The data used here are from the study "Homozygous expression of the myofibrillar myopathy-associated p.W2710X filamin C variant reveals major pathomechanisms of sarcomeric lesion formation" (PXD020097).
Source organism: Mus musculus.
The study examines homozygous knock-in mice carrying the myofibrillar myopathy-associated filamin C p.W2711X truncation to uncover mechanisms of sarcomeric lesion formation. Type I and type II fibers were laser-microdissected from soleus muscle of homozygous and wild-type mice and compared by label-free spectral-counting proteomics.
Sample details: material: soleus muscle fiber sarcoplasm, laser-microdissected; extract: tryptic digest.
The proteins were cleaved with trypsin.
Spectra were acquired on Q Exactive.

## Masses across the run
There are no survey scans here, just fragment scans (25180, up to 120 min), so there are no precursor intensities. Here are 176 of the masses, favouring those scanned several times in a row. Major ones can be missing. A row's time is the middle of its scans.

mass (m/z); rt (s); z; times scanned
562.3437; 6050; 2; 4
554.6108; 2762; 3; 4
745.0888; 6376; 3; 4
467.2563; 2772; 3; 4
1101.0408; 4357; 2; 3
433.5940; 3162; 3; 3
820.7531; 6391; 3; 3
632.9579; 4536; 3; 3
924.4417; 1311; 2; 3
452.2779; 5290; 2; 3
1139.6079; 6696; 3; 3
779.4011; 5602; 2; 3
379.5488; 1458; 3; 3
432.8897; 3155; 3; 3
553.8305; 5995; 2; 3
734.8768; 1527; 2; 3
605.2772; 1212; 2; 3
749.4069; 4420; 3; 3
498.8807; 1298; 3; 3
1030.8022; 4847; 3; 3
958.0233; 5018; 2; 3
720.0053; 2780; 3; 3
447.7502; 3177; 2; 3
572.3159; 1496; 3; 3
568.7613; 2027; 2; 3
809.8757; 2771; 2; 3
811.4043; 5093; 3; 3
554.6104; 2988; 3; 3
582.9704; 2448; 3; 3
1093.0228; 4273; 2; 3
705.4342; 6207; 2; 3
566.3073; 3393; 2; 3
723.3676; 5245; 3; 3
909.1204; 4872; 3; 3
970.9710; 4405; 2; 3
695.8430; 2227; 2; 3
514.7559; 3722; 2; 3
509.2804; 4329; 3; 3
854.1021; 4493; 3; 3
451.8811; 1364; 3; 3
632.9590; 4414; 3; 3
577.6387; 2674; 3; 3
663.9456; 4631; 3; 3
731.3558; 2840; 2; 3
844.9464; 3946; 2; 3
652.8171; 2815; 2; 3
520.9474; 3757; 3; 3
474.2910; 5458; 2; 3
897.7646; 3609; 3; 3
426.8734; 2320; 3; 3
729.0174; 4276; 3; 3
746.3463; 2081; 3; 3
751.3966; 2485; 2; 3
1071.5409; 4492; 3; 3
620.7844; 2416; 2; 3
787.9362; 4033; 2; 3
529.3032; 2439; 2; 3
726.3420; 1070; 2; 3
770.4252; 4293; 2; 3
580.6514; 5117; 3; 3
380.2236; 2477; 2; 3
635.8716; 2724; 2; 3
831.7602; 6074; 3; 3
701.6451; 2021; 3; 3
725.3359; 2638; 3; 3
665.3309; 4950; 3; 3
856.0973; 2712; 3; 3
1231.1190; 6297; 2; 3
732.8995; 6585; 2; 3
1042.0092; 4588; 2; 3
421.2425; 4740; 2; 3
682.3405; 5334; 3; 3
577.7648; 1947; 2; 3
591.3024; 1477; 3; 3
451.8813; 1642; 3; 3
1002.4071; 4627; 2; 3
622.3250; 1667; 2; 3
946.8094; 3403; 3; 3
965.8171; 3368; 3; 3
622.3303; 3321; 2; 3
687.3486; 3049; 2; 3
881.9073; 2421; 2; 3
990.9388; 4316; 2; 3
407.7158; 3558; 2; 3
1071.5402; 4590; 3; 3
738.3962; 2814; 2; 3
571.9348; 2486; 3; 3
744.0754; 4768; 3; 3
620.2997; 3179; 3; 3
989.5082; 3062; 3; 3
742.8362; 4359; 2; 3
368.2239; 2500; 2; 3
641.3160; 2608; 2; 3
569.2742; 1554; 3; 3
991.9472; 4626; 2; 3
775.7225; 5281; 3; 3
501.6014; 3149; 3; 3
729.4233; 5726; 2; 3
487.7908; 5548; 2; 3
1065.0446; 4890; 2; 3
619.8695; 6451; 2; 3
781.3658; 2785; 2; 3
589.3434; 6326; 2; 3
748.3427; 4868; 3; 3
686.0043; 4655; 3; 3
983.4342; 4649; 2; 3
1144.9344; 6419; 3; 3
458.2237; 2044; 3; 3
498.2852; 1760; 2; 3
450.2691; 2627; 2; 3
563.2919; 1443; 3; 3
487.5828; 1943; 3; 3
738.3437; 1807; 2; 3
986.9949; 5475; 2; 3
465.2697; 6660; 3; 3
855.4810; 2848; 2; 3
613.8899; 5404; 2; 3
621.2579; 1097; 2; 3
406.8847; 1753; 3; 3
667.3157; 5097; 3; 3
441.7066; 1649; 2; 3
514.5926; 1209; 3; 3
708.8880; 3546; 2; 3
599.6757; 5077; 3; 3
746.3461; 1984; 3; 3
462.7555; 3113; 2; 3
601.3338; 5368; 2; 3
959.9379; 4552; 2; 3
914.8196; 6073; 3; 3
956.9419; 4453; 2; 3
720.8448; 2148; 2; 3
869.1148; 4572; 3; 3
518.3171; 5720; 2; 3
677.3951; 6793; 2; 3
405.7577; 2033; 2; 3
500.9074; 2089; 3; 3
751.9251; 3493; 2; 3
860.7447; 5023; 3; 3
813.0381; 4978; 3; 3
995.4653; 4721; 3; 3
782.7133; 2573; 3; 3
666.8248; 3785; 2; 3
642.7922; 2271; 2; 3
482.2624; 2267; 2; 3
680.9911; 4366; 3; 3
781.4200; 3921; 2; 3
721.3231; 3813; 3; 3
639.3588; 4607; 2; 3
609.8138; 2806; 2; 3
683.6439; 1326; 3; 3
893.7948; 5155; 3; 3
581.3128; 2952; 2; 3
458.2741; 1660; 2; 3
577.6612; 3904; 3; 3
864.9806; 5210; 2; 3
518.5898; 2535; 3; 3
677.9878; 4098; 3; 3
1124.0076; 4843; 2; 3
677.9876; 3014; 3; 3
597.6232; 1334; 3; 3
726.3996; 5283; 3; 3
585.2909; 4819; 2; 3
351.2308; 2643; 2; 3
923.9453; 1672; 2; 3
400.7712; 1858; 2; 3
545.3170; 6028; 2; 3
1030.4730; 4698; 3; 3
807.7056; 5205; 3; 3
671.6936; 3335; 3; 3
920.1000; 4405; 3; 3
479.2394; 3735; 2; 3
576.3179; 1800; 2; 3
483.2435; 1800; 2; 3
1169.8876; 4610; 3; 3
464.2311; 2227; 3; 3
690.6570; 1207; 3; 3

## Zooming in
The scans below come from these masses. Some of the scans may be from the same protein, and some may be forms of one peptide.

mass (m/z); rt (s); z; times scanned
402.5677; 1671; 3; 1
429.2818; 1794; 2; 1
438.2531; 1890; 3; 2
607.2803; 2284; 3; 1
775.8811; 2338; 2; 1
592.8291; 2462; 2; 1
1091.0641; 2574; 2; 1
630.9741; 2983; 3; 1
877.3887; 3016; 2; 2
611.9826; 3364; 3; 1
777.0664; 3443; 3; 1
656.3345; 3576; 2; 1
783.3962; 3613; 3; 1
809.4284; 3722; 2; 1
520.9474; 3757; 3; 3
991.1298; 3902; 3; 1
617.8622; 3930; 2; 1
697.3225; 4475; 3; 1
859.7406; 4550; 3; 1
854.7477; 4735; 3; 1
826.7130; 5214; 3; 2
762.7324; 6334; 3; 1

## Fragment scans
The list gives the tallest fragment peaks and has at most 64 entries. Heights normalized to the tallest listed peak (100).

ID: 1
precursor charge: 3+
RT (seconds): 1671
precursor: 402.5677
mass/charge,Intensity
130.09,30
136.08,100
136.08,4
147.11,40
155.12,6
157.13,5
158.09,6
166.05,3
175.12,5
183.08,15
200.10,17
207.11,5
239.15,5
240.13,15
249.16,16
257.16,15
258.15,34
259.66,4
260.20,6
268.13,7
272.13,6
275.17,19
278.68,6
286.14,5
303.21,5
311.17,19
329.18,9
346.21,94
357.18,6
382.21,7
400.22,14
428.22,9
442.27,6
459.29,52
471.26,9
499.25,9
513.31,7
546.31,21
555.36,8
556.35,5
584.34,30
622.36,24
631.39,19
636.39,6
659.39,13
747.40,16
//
Fragment assignments:
y1 +K: 147.11
y2 +Q: 275.17
y3 +A: 346.21
y4 +I: 459.29
y5 +Y: 622.36
b4: 442.27
b5 +A: 513.31
b6 +A: 584.34
b7 +Y: 747.40
y1-NH3: 130.09
y2-H2O: 257.16
y2-NH3: 258.15
y3-NH3: 329.18
a6: 556.35
internal AQ: 200.10
internal EAA: 272.13
internal KEAA: 400.22
immonium Y: 136.08
Leading candidate: IKEAAAYIAQK (0.99)
From: Myomesin-1 (Myom1, Q62234)

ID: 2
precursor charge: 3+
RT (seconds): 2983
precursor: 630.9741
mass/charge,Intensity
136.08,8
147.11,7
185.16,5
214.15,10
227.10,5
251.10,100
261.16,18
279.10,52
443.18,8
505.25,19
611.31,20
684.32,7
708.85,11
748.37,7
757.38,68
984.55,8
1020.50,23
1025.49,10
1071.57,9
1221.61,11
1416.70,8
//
Fragment assignments:
y1 +K: 147.11
y2 +N: 261.16
y8: 984.55
y9 +S: 1071.57
y12 +TED: 1416.70
y12(2+): 708.85
y13(2+) +P: 757.38
y13(3+): 505.25
b2 +DY: 279.10
y13-H2O(2+): 748.37
a2: 251.10
internal PTED: 443.18
immonium Y: 136.08
Leading candidate: DYVPTEDSPRLEVENK (0.90)
From: Myomesin-1 (Myom1, Q62234)

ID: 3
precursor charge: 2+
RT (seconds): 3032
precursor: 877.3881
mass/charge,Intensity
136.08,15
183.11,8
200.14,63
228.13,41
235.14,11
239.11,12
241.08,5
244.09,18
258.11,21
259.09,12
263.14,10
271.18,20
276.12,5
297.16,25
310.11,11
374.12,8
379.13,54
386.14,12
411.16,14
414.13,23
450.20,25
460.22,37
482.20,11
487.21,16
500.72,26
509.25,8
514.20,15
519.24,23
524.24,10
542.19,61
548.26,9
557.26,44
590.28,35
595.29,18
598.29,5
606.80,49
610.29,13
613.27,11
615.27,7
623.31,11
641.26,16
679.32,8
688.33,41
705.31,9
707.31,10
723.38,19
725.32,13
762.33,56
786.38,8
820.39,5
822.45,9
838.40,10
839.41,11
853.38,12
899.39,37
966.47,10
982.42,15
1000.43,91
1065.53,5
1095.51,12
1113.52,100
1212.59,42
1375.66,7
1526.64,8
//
Fragment assignments:
y2 +QE: 276.12
y4 +KD: 519.24
y5 +A: 590.28
y6 +D: 705.31
y7 +G: 762.33
y8 +H: 899.39
y8(2+): 450.20
y9 +T: 1000.43
y9(2+): 500.72
y10 +I: 1113.52
y10(2+): 557.26
y11 +V: 1212.59
y11(2+): 606.80
y12 +Y: 1375.66
y12(2+): 688.33
y13 +C(+47.98): 1526.64
b2 +NI: 228.13
b3 +C(+47.98): 379.13
b4 +Y: 542.19
b5 +V: 641.26
y2-H2O: 258.11
y2-NH3: 259.09
y3-NH3: 374.12
y9-H2O: 982.42
y10-H2O: 1095.51
y10-H2O(2+): 548.26
y11-NH3(2+): 598.29
y12-H2O(2+): 679.32
a2: 200.14
a4: 514.20
a5: 613.27
internal YV-CO: 235.14
internal TH: 239.11
internal DQ: 244.09
internal YV: 263.14
internal HGD: 310.11
internal THGD: 411.16
internal C(+47.98)YV: 414.13
immonium Y: 136.08
Leading candidate: NIC(+47.98)YVITHGDAKDQE (0.90)
From: Myosin regulatory light chain 11 (Myl11, P97457)

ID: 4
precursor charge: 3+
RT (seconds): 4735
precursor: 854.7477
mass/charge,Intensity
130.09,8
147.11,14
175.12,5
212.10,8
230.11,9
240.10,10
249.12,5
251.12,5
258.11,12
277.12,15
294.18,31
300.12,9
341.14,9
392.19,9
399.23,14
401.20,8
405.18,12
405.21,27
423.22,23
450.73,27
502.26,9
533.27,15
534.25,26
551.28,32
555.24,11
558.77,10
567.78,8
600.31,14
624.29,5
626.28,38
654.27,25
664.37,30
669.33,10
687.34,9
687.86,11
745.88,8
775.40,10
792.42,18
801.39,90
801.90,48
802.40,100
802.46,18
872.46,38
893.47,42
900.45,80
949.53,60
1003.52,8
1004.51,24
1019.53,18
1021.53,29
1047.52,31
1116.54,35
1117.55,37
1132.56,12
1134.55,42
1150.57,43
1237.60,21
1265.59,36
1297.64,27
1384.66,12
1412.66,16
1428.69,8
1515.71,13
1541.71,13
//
Fragment assignments:
y1 +K: 147.11
y2 +F: 294.18
y3 +E: 423.22
y4 +Q: 551.28
y5 +I: 664.37
y6 +Q: 792.42
y7 +T: 893.47
y8 +Q: 1021.53
y9 +E: 1150.57
y10 +F: 1297.64
y11 +M: 1428.69
y12 +S: 1515.71
b3 +RIE: 399.23
b6 +GGS: 600.31
b7 +S: 687.34
b8 +N: 801.39
b8(2+): 401.20
b9 +V: 900.45
b9(2+): 450.73
b10 +F: 1047.52
b11 +S: 1134.55
b11(2+): 567.78
b12 +M: 1265.59
b13 +F: 1412.66
b14 +E: 1541.71
y1-NH3: 130.09
y3-H2O: 405.21
y4-H2O: 533.27
y4-NH3: 534.25
y6-NH3: 775.40
y8-H2O: 1003.52
y8-NH3: 1004.51
y8-H2O(2+): 502.26
y9-H2O: 1132.56
b7-H2O: 669.33
b8-H2O(2+): 392.19
b11-H2O: 1116.54
b11-H2O(2+): 558.77
b12-H2O(2+): 624.29
a9: 872.46
a10: 1019.53
a12: 1237.60
a13: 1384.66
internal QT-H2O: 212.10
internal QT: 230.11
internal EQ-H2O: 240.10
internal FE-CO: 249.12
internal EQ: 258.11
internal FE: 277.12
internal FEQ: 405.18
b11-H2O+i: 1117.55
Leading candidate: RIEGGSSNVFSMFEQTQIQEFK (0.99)
From: Myosin regulatory light chain 2, ventricular/cardiac muscle isoform (Myl2, P51667)

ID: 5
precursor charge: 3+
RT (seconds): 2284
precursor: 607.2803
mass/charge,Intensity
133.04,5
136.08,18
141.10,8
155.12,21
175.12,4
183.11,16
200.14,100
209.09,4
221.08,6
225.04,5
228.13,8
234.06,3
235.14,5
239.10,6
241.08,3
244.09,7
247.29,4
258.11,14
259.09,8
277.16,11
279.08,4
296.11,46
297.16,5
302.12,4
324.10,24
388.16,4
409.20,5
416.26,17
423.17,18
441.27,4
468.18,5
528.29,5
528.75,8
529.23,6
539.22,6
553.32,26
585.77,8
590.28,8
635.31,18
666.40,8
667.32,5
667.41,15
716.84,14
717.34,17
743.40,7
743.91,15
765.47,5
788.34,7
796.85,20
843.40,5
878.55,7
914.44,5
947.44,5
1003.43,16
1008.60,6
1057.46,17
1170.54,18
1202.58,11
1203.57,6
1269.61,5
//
Fragment assignments:
y5: 590.28
y9: 1057.46
y9(2+): 529.23
y10 +I: 1170.54
y10(2+): 585.77
y11 +V: 1269.61
y11(2+): 635.31
y12(2+) +Y: 716.84
y13(2+) +C(+57.02): 796.85
b2 +NI: 228.13
b3 +C(+57.02): 388.16
y2-H2O: 258.11
y2-NH3: 259.09
y13-NH3(2+): 788.34
a2: 200.14
internal GDA: 244.09
internal C(+57.02)YV: 423.17
internal TH(+57.02)GD: 468.18
immonium C(cam): 133.04
immonium Y: 136.08
y12(2+)+i: 717.34
Leading candidate: NIC(+57.02)YVITH(+57.02)GDAKDQE (0.35); or NIC(+57.02)YVITHGD(+57.02)AKDQE (0.05)
From: Myosin regulatory light chain 11 (Myl11, P97457), if the peptide is right

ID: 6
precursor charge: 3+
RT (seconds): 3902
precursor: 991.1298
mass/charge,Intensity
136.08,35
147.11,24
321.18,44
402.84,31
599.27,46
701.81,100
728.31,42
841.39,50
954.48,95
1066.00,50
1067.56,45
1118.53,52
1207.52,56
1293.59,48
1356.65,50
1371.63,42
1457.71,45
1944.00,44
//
Fragment assignments:
y1 +K: 147.11
y3 +SS: 321.18
y5 +DY: 599.27
y6 +E: 728.31
y7 +L: 841.39
y8 +L: 954.48
y9 +L: 1067.56
y12 +DSS: 1356.65
y13 +T: 1457.71
y25(2+): 1371.63
b11: 1207.52
b20(2+): 1066.00
immonium Y: 136.08
Leading candidate: KTASAYDYGYSHGLTDSSLLLEDYSSK (0.90)
From: Myomesin-1 (Myom1, Q62234)

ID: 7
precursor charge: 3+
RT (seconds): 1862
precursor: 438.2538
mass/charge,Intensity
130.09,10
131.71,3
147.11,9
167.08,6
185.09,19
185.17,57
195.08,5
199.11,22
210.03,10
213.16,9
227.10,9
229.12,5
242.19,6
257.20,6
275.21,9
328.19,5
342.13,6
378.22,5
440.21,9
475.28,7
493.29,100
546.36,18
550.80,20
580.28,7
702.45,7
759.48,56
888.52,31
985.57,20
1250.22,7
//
Fragment assignments:
y1 +K: 147.11
y2 +K: 275.21
y5 +GTI: 546.36
y6 +K(+27.99): 702.45
y7 +G: 759.48
y8 +E: 888.52
y9 +P: 985.57
y9(2+): 493.29
y10(2+) +D: 550.80
b2 +VL: 213.16
b3 +D: 328.19
y1-NH3: 130.09
y2-H2O: 257.20
a2: 185.17
internal PE-CO: 199.11
internal PE: 227.10
internal LD: 229.12
internal IK: 242.19
internal DPE: 342.13
internal PEGK(+27.99): 440.21
Leading candidate: VLDPEGK(+27.99)GTIKK (0.90)
From: Myosin regulatory light chain 11 (Myl11, P97457)

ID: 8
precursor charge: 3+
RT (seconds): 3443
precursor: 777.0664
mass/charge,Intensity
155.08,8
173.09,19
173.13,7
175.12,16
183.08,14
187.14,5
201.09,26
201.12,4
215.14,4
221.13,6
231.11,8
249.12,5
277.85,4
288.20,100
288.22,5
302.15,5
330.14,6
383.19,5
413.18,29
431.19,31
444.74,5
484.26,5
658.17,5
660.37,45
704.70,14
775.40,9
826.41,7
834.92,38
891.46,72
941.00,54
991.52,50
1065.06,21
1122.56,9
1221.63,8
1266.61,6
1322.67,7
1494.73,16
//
Fragment assignments:
y1 +R: 175.12
y2 +L: 288.20
y5 +KED: 660.37
y6 +D: 775.40
y7(2+) +I: 444.74
y14(2+): 834.92
y15(2+) +I: 891.46
y16(2+) +V: 941.00
y17(2+) +T: 991.52
y18(2+) +F: 1065.06
b2 +EA: 201.09
b2-H2O: 183.08
b3-H2O: 330.14
b4-H2O: 431.19
b15-H2O(2+): 826.41
a2: 173.09
internal TV-CO: 173.13
internal TV: 201.12
internal FT-CO: 221.13
internal FT-H2O: 231.11
internal FT: 249.12
Leading candidate: EAFTVIDQNRD(-18.01)GIIDKEDLR (0.40); or EAFTVID(-18.01)QNRDGIIDKEDLR (0.40)
From: Myosin regulatory light chain 11 (Myl11, P97457)

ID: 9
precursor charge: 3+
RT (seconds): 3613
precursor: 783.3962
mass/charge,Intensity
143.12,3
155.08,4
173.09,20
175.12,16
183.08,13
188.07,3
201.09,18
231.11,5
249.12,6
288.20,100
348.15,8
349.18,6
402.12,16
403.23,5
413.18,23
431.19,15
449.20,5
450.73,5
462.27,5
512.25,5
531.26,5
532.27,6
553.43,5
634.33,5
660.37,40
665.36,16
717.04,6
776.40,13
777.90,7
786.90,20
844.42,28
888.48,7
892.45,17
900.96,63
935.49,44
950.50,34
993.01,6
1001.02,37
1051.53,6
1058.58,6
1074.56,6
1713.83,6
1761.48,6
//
Fragment assignments:
y1 +R: 175.12
y2 +L: 288.20
y3 +D: 403.23
y4 +E: 532.27
y5 +K: 660.37
y7 +ID: 888.48
y9 +GI: 1058.58
y11(2+) +RD: 665.36
y13(2+) +QN(+0.98): 786.90
y14(2+) +D: 844.42
y15(2+) +I: 900.96
y16(2+) +V: 950.50
y17(2+) +T: 1001.02
y18(2+) +F: 1074.56
b2 +EA: 201.09
b3 +F: 348.15
b4 +T: 449.20
y13-H2O(2+): 777.90
y15-NH3(2+): 892.45
b2-H2O: 183.08
b4-H2O: 431.19
a2: 173.09
internal FT-H2O: 231.11
internal FT: 249.12
Leading candidate: EAFTVIDQN(+0.98)RDGIIDKEDLR (0.95)
From: Myosin regulatory light chain 11 (Myl11, P97457)

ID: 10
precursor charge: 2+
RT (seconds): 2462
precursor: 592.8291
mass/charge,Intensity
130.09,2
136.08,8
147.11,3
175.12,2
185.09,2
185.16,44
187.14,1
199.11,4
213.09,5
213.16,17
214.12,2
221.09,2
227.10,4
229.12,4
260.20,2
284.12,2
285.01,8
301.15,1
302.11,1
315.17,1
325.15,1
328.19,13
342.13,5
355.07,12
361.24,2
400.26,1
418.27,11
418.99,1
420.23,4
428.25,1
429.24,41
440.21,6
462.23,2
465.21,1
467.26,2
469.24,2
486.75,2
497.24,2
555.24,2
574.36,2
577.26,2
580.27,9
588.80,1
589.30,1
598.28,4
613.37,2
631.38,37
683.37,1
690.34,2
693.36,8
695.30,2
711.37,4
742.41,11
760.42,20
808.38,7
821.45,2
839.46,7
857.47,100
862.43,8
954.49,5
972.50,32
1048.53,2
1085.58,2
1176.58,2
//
Relative to scan 7, the neutral mass is about 128.10 Da lighter. The peaks in common include that scan's b2, b3 and y1. Shifted by that mass: scan 7's y5 to 418.27 (y4 here), y6 to 574.36 (y5 here), y7 to 631.38 (y6 here), y8 to 760.42 (y7 here), y9 to 857.47 (y8 here).
Fragment assignments:
y1 +K: 147.11
y2 +I: 260.20
y3 +T: 361.24
y4 +G: 418.27
y5 +K(+27.99): 574.36
y6 +G: 631.38
y7 +E: 760.42
y8 +P: 857.47
y8(2+): 429.24
y9 +D: 972.50
y9(2+): 486.75
y10 +L: 1085.58
b2 +VL: 213.16
b3 +D: 328.19
y1-NH3: 130.09
y4-H2O: 400.26
y6-H2O: 613.37
y7-H2O: 742.41
y8-H2O: 839.46
y8-H2O(2+): 420.23
y9-H2O: 954.49
a2: 185.16
internal DP-CO: 185.09
internal PE-CO: 199.11
internal DP: 213.09
internal GK(+27.99): 214.12
internal PE: 227.10
internal LD: 229.12
internal PEG: 284.12
internal K(+27.99)GT: 315.17
internal DPE: 342.13
internal K(+27.99)GTI: 428.25
internal PEGK(+27.99): 440.21
internal PEGK(+27.99)G: 497.24
internal PEGK(+27.99)GT: 598.28
Leading candidate: VLDPEGK(+27.99)GTIK (0.90)
From: Myosin regulatory light chain 11 (Myl11, P97457)

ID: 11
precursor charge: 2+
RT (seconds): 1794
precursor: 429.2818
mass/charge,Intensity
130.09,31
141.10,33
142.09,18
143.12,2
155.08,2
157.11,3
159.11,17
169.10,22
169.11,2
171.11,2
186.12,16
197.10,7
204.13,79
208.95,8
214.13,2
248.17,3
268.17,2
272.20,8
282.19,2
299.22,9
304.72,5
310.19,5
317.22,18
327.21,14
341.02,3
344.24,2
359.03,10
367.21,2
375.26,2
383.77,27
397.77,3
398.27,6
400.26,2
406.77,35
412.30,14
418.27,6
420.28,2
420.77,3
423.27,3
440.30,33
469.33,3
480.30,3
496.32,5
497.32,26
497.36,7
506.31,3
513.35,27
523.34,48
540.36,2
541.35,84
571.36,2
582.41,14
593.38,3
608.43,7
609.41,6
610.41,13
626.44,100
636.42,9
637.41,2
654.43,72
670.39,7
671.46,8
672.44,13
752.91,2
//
Fragment assignments: none made
Leading candidate: no peptide assigned

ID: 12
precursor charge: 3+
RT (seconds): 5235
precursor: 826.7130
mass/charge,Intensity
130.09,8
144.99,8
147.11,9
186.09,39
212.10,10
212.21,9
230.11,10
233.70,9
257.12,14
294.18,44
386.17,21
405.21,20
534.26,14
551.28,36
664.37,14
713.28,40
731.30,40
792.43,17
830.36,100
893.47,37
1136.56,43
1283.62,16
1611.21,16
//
Fragment assignments:
y1 +K: 147.11
y2 +F: 294.18
y4 +QE: 551.28
y5 +I: 664.37
y6 +Q: 792.43
y7 +T: 893.47
y9 +DQ: 1136.56
y10 +F: 1283.62
b2 +(+57.02)-AG: 186.09
b3 +A: 257.12
b4 +E: 386.17
b8: 731.30
b9 +V: 830.36
y1-NH3: 130.09
y3-H2O: 405.21
y4-NH3: 534.26
b8-H2O: 713.28
internal QT-H2O: 212.10
internal QT: 230.11
Leading candidate: (+57.02)-AGAEGSSNVFSMFDQTQIQEFK (0.75)
From: Myosin regulatory light chain 11 (Myl11, P97457), if the peptide is right

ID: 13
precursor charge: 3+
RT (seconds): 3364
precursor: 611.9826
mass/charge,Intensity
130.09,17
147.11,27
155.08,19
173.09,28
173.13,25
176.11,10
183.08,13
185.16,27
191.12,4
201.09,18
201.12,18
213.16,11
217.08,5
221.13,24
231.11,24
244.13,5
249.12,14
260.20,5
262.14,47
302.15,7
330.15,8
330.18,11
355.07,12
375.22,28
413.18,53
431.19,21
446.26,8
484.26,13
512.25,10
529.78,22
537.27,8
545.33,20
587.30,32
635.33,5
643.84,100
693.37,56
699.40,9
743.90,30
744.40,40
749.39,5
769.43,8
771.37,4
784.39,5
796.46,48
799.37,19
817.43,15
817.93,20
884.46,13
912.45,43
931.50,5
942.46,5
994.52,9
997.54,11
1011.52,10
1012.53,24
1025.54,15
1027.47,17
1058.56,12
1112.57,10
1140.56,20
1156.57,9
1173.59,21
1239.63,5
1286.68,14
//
Compared with scan 9, this peptide measures about 514.24 Da lighter. Recurring here: scan 9's b2. Shifted by that mass, divided by the ion's charge: scan 9's y13(2+) to 529.78 (y9(2+) here), y14(2+) to 587.30 (y10(2+) here), y15(2+) to 643.84 (y11(2+) here), y16(2+) to 693.37 (y12(2+) here), y17(2+) to 743.90 (y13(2+) here).
Fragment assignments:
y1 +K: 147.11
y2 +D: 262.14
y3 +I: 375.22
y5 +GI: 545.33
y9: 1058.56
y9(2+): 529.78
y10 +D: 1173.59
y10(2+): 587.30
y11 +I: 1286.68
y11(2+): 643.84
y12(2+) +V: 693.37
y13(2+) +T: 743.90
y14(2+) +F: 817.43
b2 +EA: 201.09
y1-NH3: 130.09
y2-H2O: 244.13
y11-NH3(2+): 635.33
b2-H2O: 183.08
b3-H2O: 330.15
b4-H2O: 431.19
b10-H2O: 1156.57
a2: 173.09
internal TV-CO: 173.13
internal TV: 201.12
internal FT-CO: 221.13
internal FT-H2O: 231.11
internal FT: 249.12
y13(2+)+i: 744.40
y14(2+)+i: 817.93
Leading candidate: EAFTVIDQNRDGIIDK (0.99)
From: Myosin regulatory light chain 11 (Myl11, P97457)
Another precursor seems to contribute: VLDTPGPVADLK, charge 2, m/z 612.85; its peaks: b2 213.16, y2 260.20, y4 446.26, y7 699.40, y8 796.46, y10 1012.53

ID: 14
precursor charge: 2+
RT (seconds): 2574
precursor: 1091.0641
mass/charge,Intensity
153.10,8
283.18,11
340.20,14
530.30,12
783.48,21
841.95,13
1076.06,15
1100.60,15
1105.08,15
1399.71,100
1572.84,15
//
Fragment assignments: none made
Leading candidate: no peptide assigned

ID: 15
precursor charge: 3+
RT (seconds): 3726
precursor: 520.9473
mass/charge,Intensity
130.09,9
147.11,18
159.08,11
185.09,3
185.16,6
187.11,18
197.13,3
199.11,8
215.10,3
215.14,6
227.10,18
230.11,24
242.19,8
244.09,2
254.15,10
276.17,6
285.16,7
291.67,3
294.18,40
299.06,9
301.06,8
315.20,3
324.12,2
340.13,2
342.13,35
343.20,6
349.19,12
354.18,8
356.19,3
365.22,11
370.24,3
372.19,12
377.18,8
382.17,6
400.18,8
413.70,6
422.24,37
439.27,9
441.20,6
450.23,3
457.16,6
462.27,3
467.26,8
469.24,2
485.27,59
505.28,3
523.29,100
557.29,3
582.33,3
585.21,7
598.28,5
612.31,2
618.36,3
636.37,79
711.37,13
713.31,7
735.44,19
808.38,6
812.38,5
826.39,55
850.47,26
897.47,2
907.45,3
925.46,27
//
Fragment assignments:
y1 +K: 147.11
y2 +F: 294.18
y3 +A: 365.22
y4 +G: 422.24
y5 +T: 523.29
y6 +I: 636.37
y7 +V: 735.44
y8 +D: 850.47
b2 +LK: 242.19
b4 +GA: 370.24
b5 +D: 485.27
b6 +P: 582.33
b6(2+): 291.67
b7 +E: 711.37
b7(2+): 356.19
b8 +D: 826.39
b8(2+): 413.70
b9 +V: 925.46
y1-NH3: 130.09
y2-H2O: 276.17
y5-H2O: 505.28
y6-H2O: 618.36
b5-H2O: 467.26
b8-H2O: 808.38
b9-H2O: 907.45
a9: 897.47
internal TG: 159.08
internal DV-CO: 187.11
internal IT-H2O: 197.13
internal PE-CO: 199.11
internal DV: 215.10
internal IT: 215.14
internal PE: 227.10
internal TGA: 230.11
internal GAD: 244.09
internal DPE-H2O: 324.12
internal DPE: 342.13
internal ITGA: 343.20
internal KGAD: 372.19
internal TGAF: 377.18
internal PEDV: 441.20
internal DPED: 457.16
Leading candidate: LKGADPEDVITGAFK (0.99)
From: Myosin regulatory light chain 11 (Myl11, P97457)

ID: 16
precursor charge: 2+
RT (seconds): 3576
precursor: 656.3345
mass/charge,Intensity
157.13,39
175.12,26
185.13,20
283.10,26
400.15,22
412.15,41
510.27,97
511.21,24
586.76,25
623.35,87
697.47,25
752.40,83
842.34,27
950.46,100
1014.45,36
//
Fragment assignments:
y1 +R: 175.12
y4 +ATY: 510.27
y5 +I: 623.35
y6 +E: 752.40
y8 +DM(+15.99): 1014.45
b2 +LA: 185.13
y8-CH4SO: 950.46
a2: 157.13
Leading candidate: LALDM(+15.99)EIATYR (0.99)
From: Keratin, type II cytoskeletal 79 (Krt79, Q8VED5) (or a close relative), a common contaminant

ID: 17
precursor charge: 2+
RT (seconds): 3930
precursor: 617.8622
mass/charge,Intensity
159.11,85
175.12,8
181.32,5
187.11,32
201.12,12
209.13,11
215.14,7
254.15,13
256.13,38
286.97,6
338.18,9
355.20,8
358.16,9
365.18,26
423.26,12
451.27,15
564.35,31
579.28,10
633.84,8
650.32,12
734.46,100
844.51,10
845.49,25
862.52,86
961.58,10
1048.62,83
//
Fragment assignments:
y1 +R: 175.12
y2 +Y: 338.18
y3 +I: 451.27
y4 +I: 564.35
y6 +GI: 734.46
y7 +Q: 862.52
y8 +V: 961.58
y9 +S: 1048.62
b2 +SV: 187.11
y7-NH3: 845.49
b3-H2O: 256.13
b4-H2O: 355.20
a2: 159.11
Leading candidate: SVSVQGIIIYR (0.99)
From: ADP/ATP translocase 1 (Slc25a4, P48962)

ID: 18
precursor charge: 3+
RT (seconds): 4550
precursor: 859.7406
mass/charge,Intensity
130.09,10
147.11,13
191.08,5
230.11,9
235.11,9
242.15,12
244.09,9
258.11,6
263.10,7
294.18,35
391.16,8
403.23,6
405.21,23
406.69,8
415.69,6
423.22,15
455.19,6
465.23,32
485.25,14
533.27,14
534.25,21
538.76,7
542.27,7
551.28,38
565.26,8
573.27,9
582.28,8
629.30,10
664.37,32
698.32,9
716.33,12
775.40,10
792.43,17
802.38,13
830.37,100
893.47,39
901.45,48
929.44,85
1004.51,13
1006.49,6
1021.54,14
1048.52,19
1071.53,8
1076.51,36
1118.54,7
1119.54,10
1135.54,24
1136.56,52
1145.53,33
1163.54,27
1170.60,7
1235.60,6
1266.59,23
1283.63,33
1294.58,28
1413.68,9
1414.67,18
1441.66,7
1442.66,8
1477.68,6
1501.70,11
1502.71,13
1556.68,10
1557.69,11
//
Fragment assignments:
y1 +K: 147.11
y2 +F: 294.18
y3 +E: 423.22
y4 +Q: 551.28
y5 +I: 664.37
y6 +Q: 792.43
y7 +T: 893.47
y8 +Q: 1021.54
y9 +D: 1136.56
y10 +F: 1283.63
y11 +M: 1414.67
y12 +S: 1501.70
b5: 485.25
b6 +G: 542.27
b7 +S: 629.30
b8 +S: 716.33
b9 +N: 830.37
b9(2+): 415.69
b10 +V: 929.44
b10(2+): 465.23
b11 +F: 1076.51
b11(2+): 538.76
b12 +S: 1163.54
b12(2+): 582.28
b13 +M: 1294.58
b14 +F: 1441.66
b15 +D: 1556.68
y1-NH3: 130.09
y3-H2O: 405.21
y4-H2O: 533.27
y4-NH3: 534.25
y6-NH3: 775.40
y8-NH3: 1004.51
y9-H2O: 1118.54
y9-NH3: 1119.54
y10-NH3: 1266.59
b8-H2O: 698.32
b9-H2O(2+): 406.69
b12-H2O: 1145.53
b12-H2O(2+): 573.27
a9: 802.38
a10: 901.45
a11: 1048.52
internal QT: 230.11
internal FS: 235.11
internal QI: 242.15
internal DQ: 244.09
internal QE: 258.11
internal FD: 263.10
internal FDQ: 391.16
b14+i: 1442.66
y12+i: 1502.71
b15+i: 1557.69
Leading candidate: RAGAEGSSNVFSMFDQTQIQEFK (0.99)
From: Myosin regulatory light chain 11 (Myl11, P97457)

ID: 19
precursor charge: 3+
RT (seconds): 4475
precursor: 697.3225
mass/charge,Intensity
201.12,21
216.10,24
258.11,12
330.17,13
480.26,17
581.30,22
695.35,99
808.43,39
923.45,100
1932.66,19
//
Fragment assignments:
y4: 480.26
y5 +T: 581.30
y6 +N: 695.35
y7 +I: 808.43
y8 +D: 923.45
b2 +SQ: 216.10
internal QE: 258.11
internal TLD: 330.17
Leading candidate: SQEQMDSFTLDINTAYAR (0.90)
From: MICOS complex subunit Mic60 (Immt, Q8CAQ8)

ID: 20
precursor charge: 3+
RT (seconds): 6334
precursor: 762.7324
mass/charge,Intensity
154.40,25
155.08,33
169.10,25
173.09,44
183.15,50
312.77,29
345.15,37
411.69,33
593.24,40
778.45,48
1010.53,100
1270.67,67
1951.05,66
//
Fragment assignments:
y6: 778.45
y8 +TM: 1010.53
y10 +FL: 1270.67
a2: 173.09
internal GP: 155.08
Leading candidate: EASGPINFTVFLTMFGEK(+57.02)LK (0.20); or EASGPINFTVFLTMFGE(+57.02)KLK (0.15)
From: Myosin regulatory light chain 11 (Myl11, P97457), if the peptide is right

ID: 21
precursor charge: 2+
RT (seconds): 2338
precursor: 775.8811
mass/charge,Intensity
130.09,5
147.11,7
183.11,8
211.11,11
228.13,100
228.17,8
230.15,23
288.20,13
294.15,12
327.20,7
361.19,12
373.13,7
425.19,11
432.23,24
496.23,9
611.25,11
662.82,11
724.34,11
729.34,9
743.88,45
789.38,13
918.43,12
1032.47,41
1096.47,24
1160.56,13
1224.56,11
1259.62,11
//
Fragment assignments:
y1 +K: 147.11
y2 +M(+15.99): 294.15
y3 +M: 425.19
y4 +A: 496.23
y5 +D: 611.25
y6 +L: 724.34
y9 +NEE: 1096.47
y10 +K: 1224.56
b2 +LN: 228.13
b3 +V: 327.20
y1-NH3: 130.09
y2-CH4SO: 230.15
y3-CH4SO: 361.19
y4-CH4SO: 432.23
y7-CH4SO: 789.38
y8-CH4SO: 918.43
y9-CH4SO: 1032.47
y10-CH4SO: 1160.56
b2-NH3: 211.11
precursor-CH4SO(2+): 743.88
internal VK: 228.17
internal NEE: 373.13
Leading candidate: LNVKNEELDAMM(+15.99)K (0.95); or LNVKNEELDAM(+15.99)MK (0.05)
From: Myosin regulatory light chain 11 (Myl11, P97457)

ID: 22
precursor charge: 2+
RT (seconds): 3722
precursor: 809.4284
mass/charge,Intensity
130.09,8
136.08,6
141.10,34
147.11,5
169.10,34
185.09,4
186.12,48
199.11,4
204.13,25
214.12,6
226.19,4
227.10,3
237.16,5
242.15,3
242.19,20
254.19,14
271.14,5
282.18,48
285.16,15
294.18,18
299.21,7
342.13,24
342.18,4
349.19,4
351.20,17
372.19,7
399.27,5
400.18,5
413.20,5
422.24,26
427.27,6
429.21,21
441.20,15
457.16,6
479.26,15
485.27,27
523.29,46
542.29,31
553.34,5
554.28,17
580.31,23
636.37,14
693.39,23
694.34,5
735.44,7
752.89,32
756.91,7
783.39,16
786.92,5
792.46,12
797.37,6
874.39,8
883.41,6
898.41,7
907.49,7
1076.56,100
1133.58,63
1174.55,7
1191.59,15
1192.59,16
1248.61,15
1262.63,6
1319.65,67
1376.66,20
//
Fragment assignments:
y1 +K: 147.11
y2 +F: 294.18
y4 +GA: 422.24
y5 +T: 523.29
y6 +I: 636.37
y7 +V: 735.44
y10 +PED: 1076.56
y11 +D: 1191.59
y12 +A: 1262.63
y13 +G: 1319.65
y14(2+) +K(+57.02): 752.89
b2 +LK(+57.02): 299.21
b4 +GA: 427.27
b5 +D: 542.29
b8 +PED: 883.41
y1-NH3: 130.09
y11-NH3: 1174.55
b2-NH3: 282.18
a4: 399.27
internal PE-CO: 199.11
internal PE: 227.10
internal DPE: 342.13
internal K(+57.02)GAD: 429.21
internal PEDV: 441.20
internal DPED: 457.16
internal PEDVI: 554.28
y11+i: 1192.59
Leading candidate: LK(+57.02)GADPEDVITGAFK (0.40); or (+57.02)-LKGADPEDVITGAFK (0.20); or LKGADPED(+57.02)VITGAFK (0.10)
From: Myosin regulatory light chain 11 (Myl11, P97457), if the peptide is right

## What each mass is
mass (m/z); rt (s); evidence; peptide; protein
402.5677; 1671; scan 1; IKEAAAYIAQK; Myom1
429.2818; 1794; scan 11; unknown; -
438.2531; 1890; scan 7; VLDPEGK(+27.99)GTIKK; Myl11
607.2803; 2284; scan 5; NIC(+57.02)YVITH(+57.02)GDAKDQE (only a guess); Myl11, if the peptide is right
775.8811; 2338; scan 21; LNVKNEELDAMM(+15.99)K (site uncertain); Myl11
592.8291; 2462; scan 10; VLDPEGK(+27.99)GTIK; Myl11
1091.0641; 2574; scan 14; unknown; -
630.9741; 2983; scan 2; DYVPTEDSPRLEVENK; Myom1
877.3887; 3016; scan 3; NIC(+47.98)YVITHGDAKDQE; Myl11
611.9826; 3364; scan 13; EAFTVIDQNRDGIIDK; Myl11
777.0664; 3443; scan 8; EAFTVIDQNRD(-18.01)GIIDKEDLR (site uncertain); Myl11
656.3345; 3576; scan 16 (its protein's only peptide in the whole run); LALDM(+15.99)EIATYR; Krt79 (or a close relative), a contaminant (rests on one peptide)
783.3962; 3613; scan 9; EAFTVIDQN(+0.98)RDGIIDKEDLR; Myl11
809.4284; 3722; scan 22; LK(+57.02)GADPEDVITGAFK (only a guess); Myl11, if the peptide is right
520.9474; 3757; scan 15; LKGADPEDVITGAFK; Myl11
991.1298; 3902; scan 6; KTASAYDYGYSHGLTDSSLLLEDYSSK; Myom1
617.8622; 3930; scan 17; SVSVQGIIIYR; Slc25a4
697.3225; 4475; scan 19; SQEQMDSFTLDINTAYAR; Immt
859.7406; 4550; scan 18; RAGAEGSSNVFSMFDQTQIQEFK; Myl11
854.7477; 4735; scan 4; RIEGGSSNVFSMFEQTQIQEFK; Myl2
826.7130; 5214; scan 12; (+57.02)-AGAEGSSNVFSMFDQTQIQEFK (uncertain); Myl11, if the peptide is right
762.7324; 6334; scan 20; EASGPINFTVFLTMFGEK(+57.02)LK (only a guess); Myl11, if the peptide is right

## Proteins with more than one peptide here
- Scans 1, 2 and 6: 3 peptides of Myomesin-1 (Myom1, Q62234). These scans cover residues 96-122, 170-180 and 1156-1171 of its 1667 residues.
- Scans 3, 7, 8, 9, 10, 13, 15, 18 and 21: 8 peptides of Myosin regulatory light chain 11 (Myl11, P97457). These scans cover residues 9-51, 60-72, 91-117 and 155-169 of its 169 residues. Scans 5, 12, 20 and 22 may belong here too.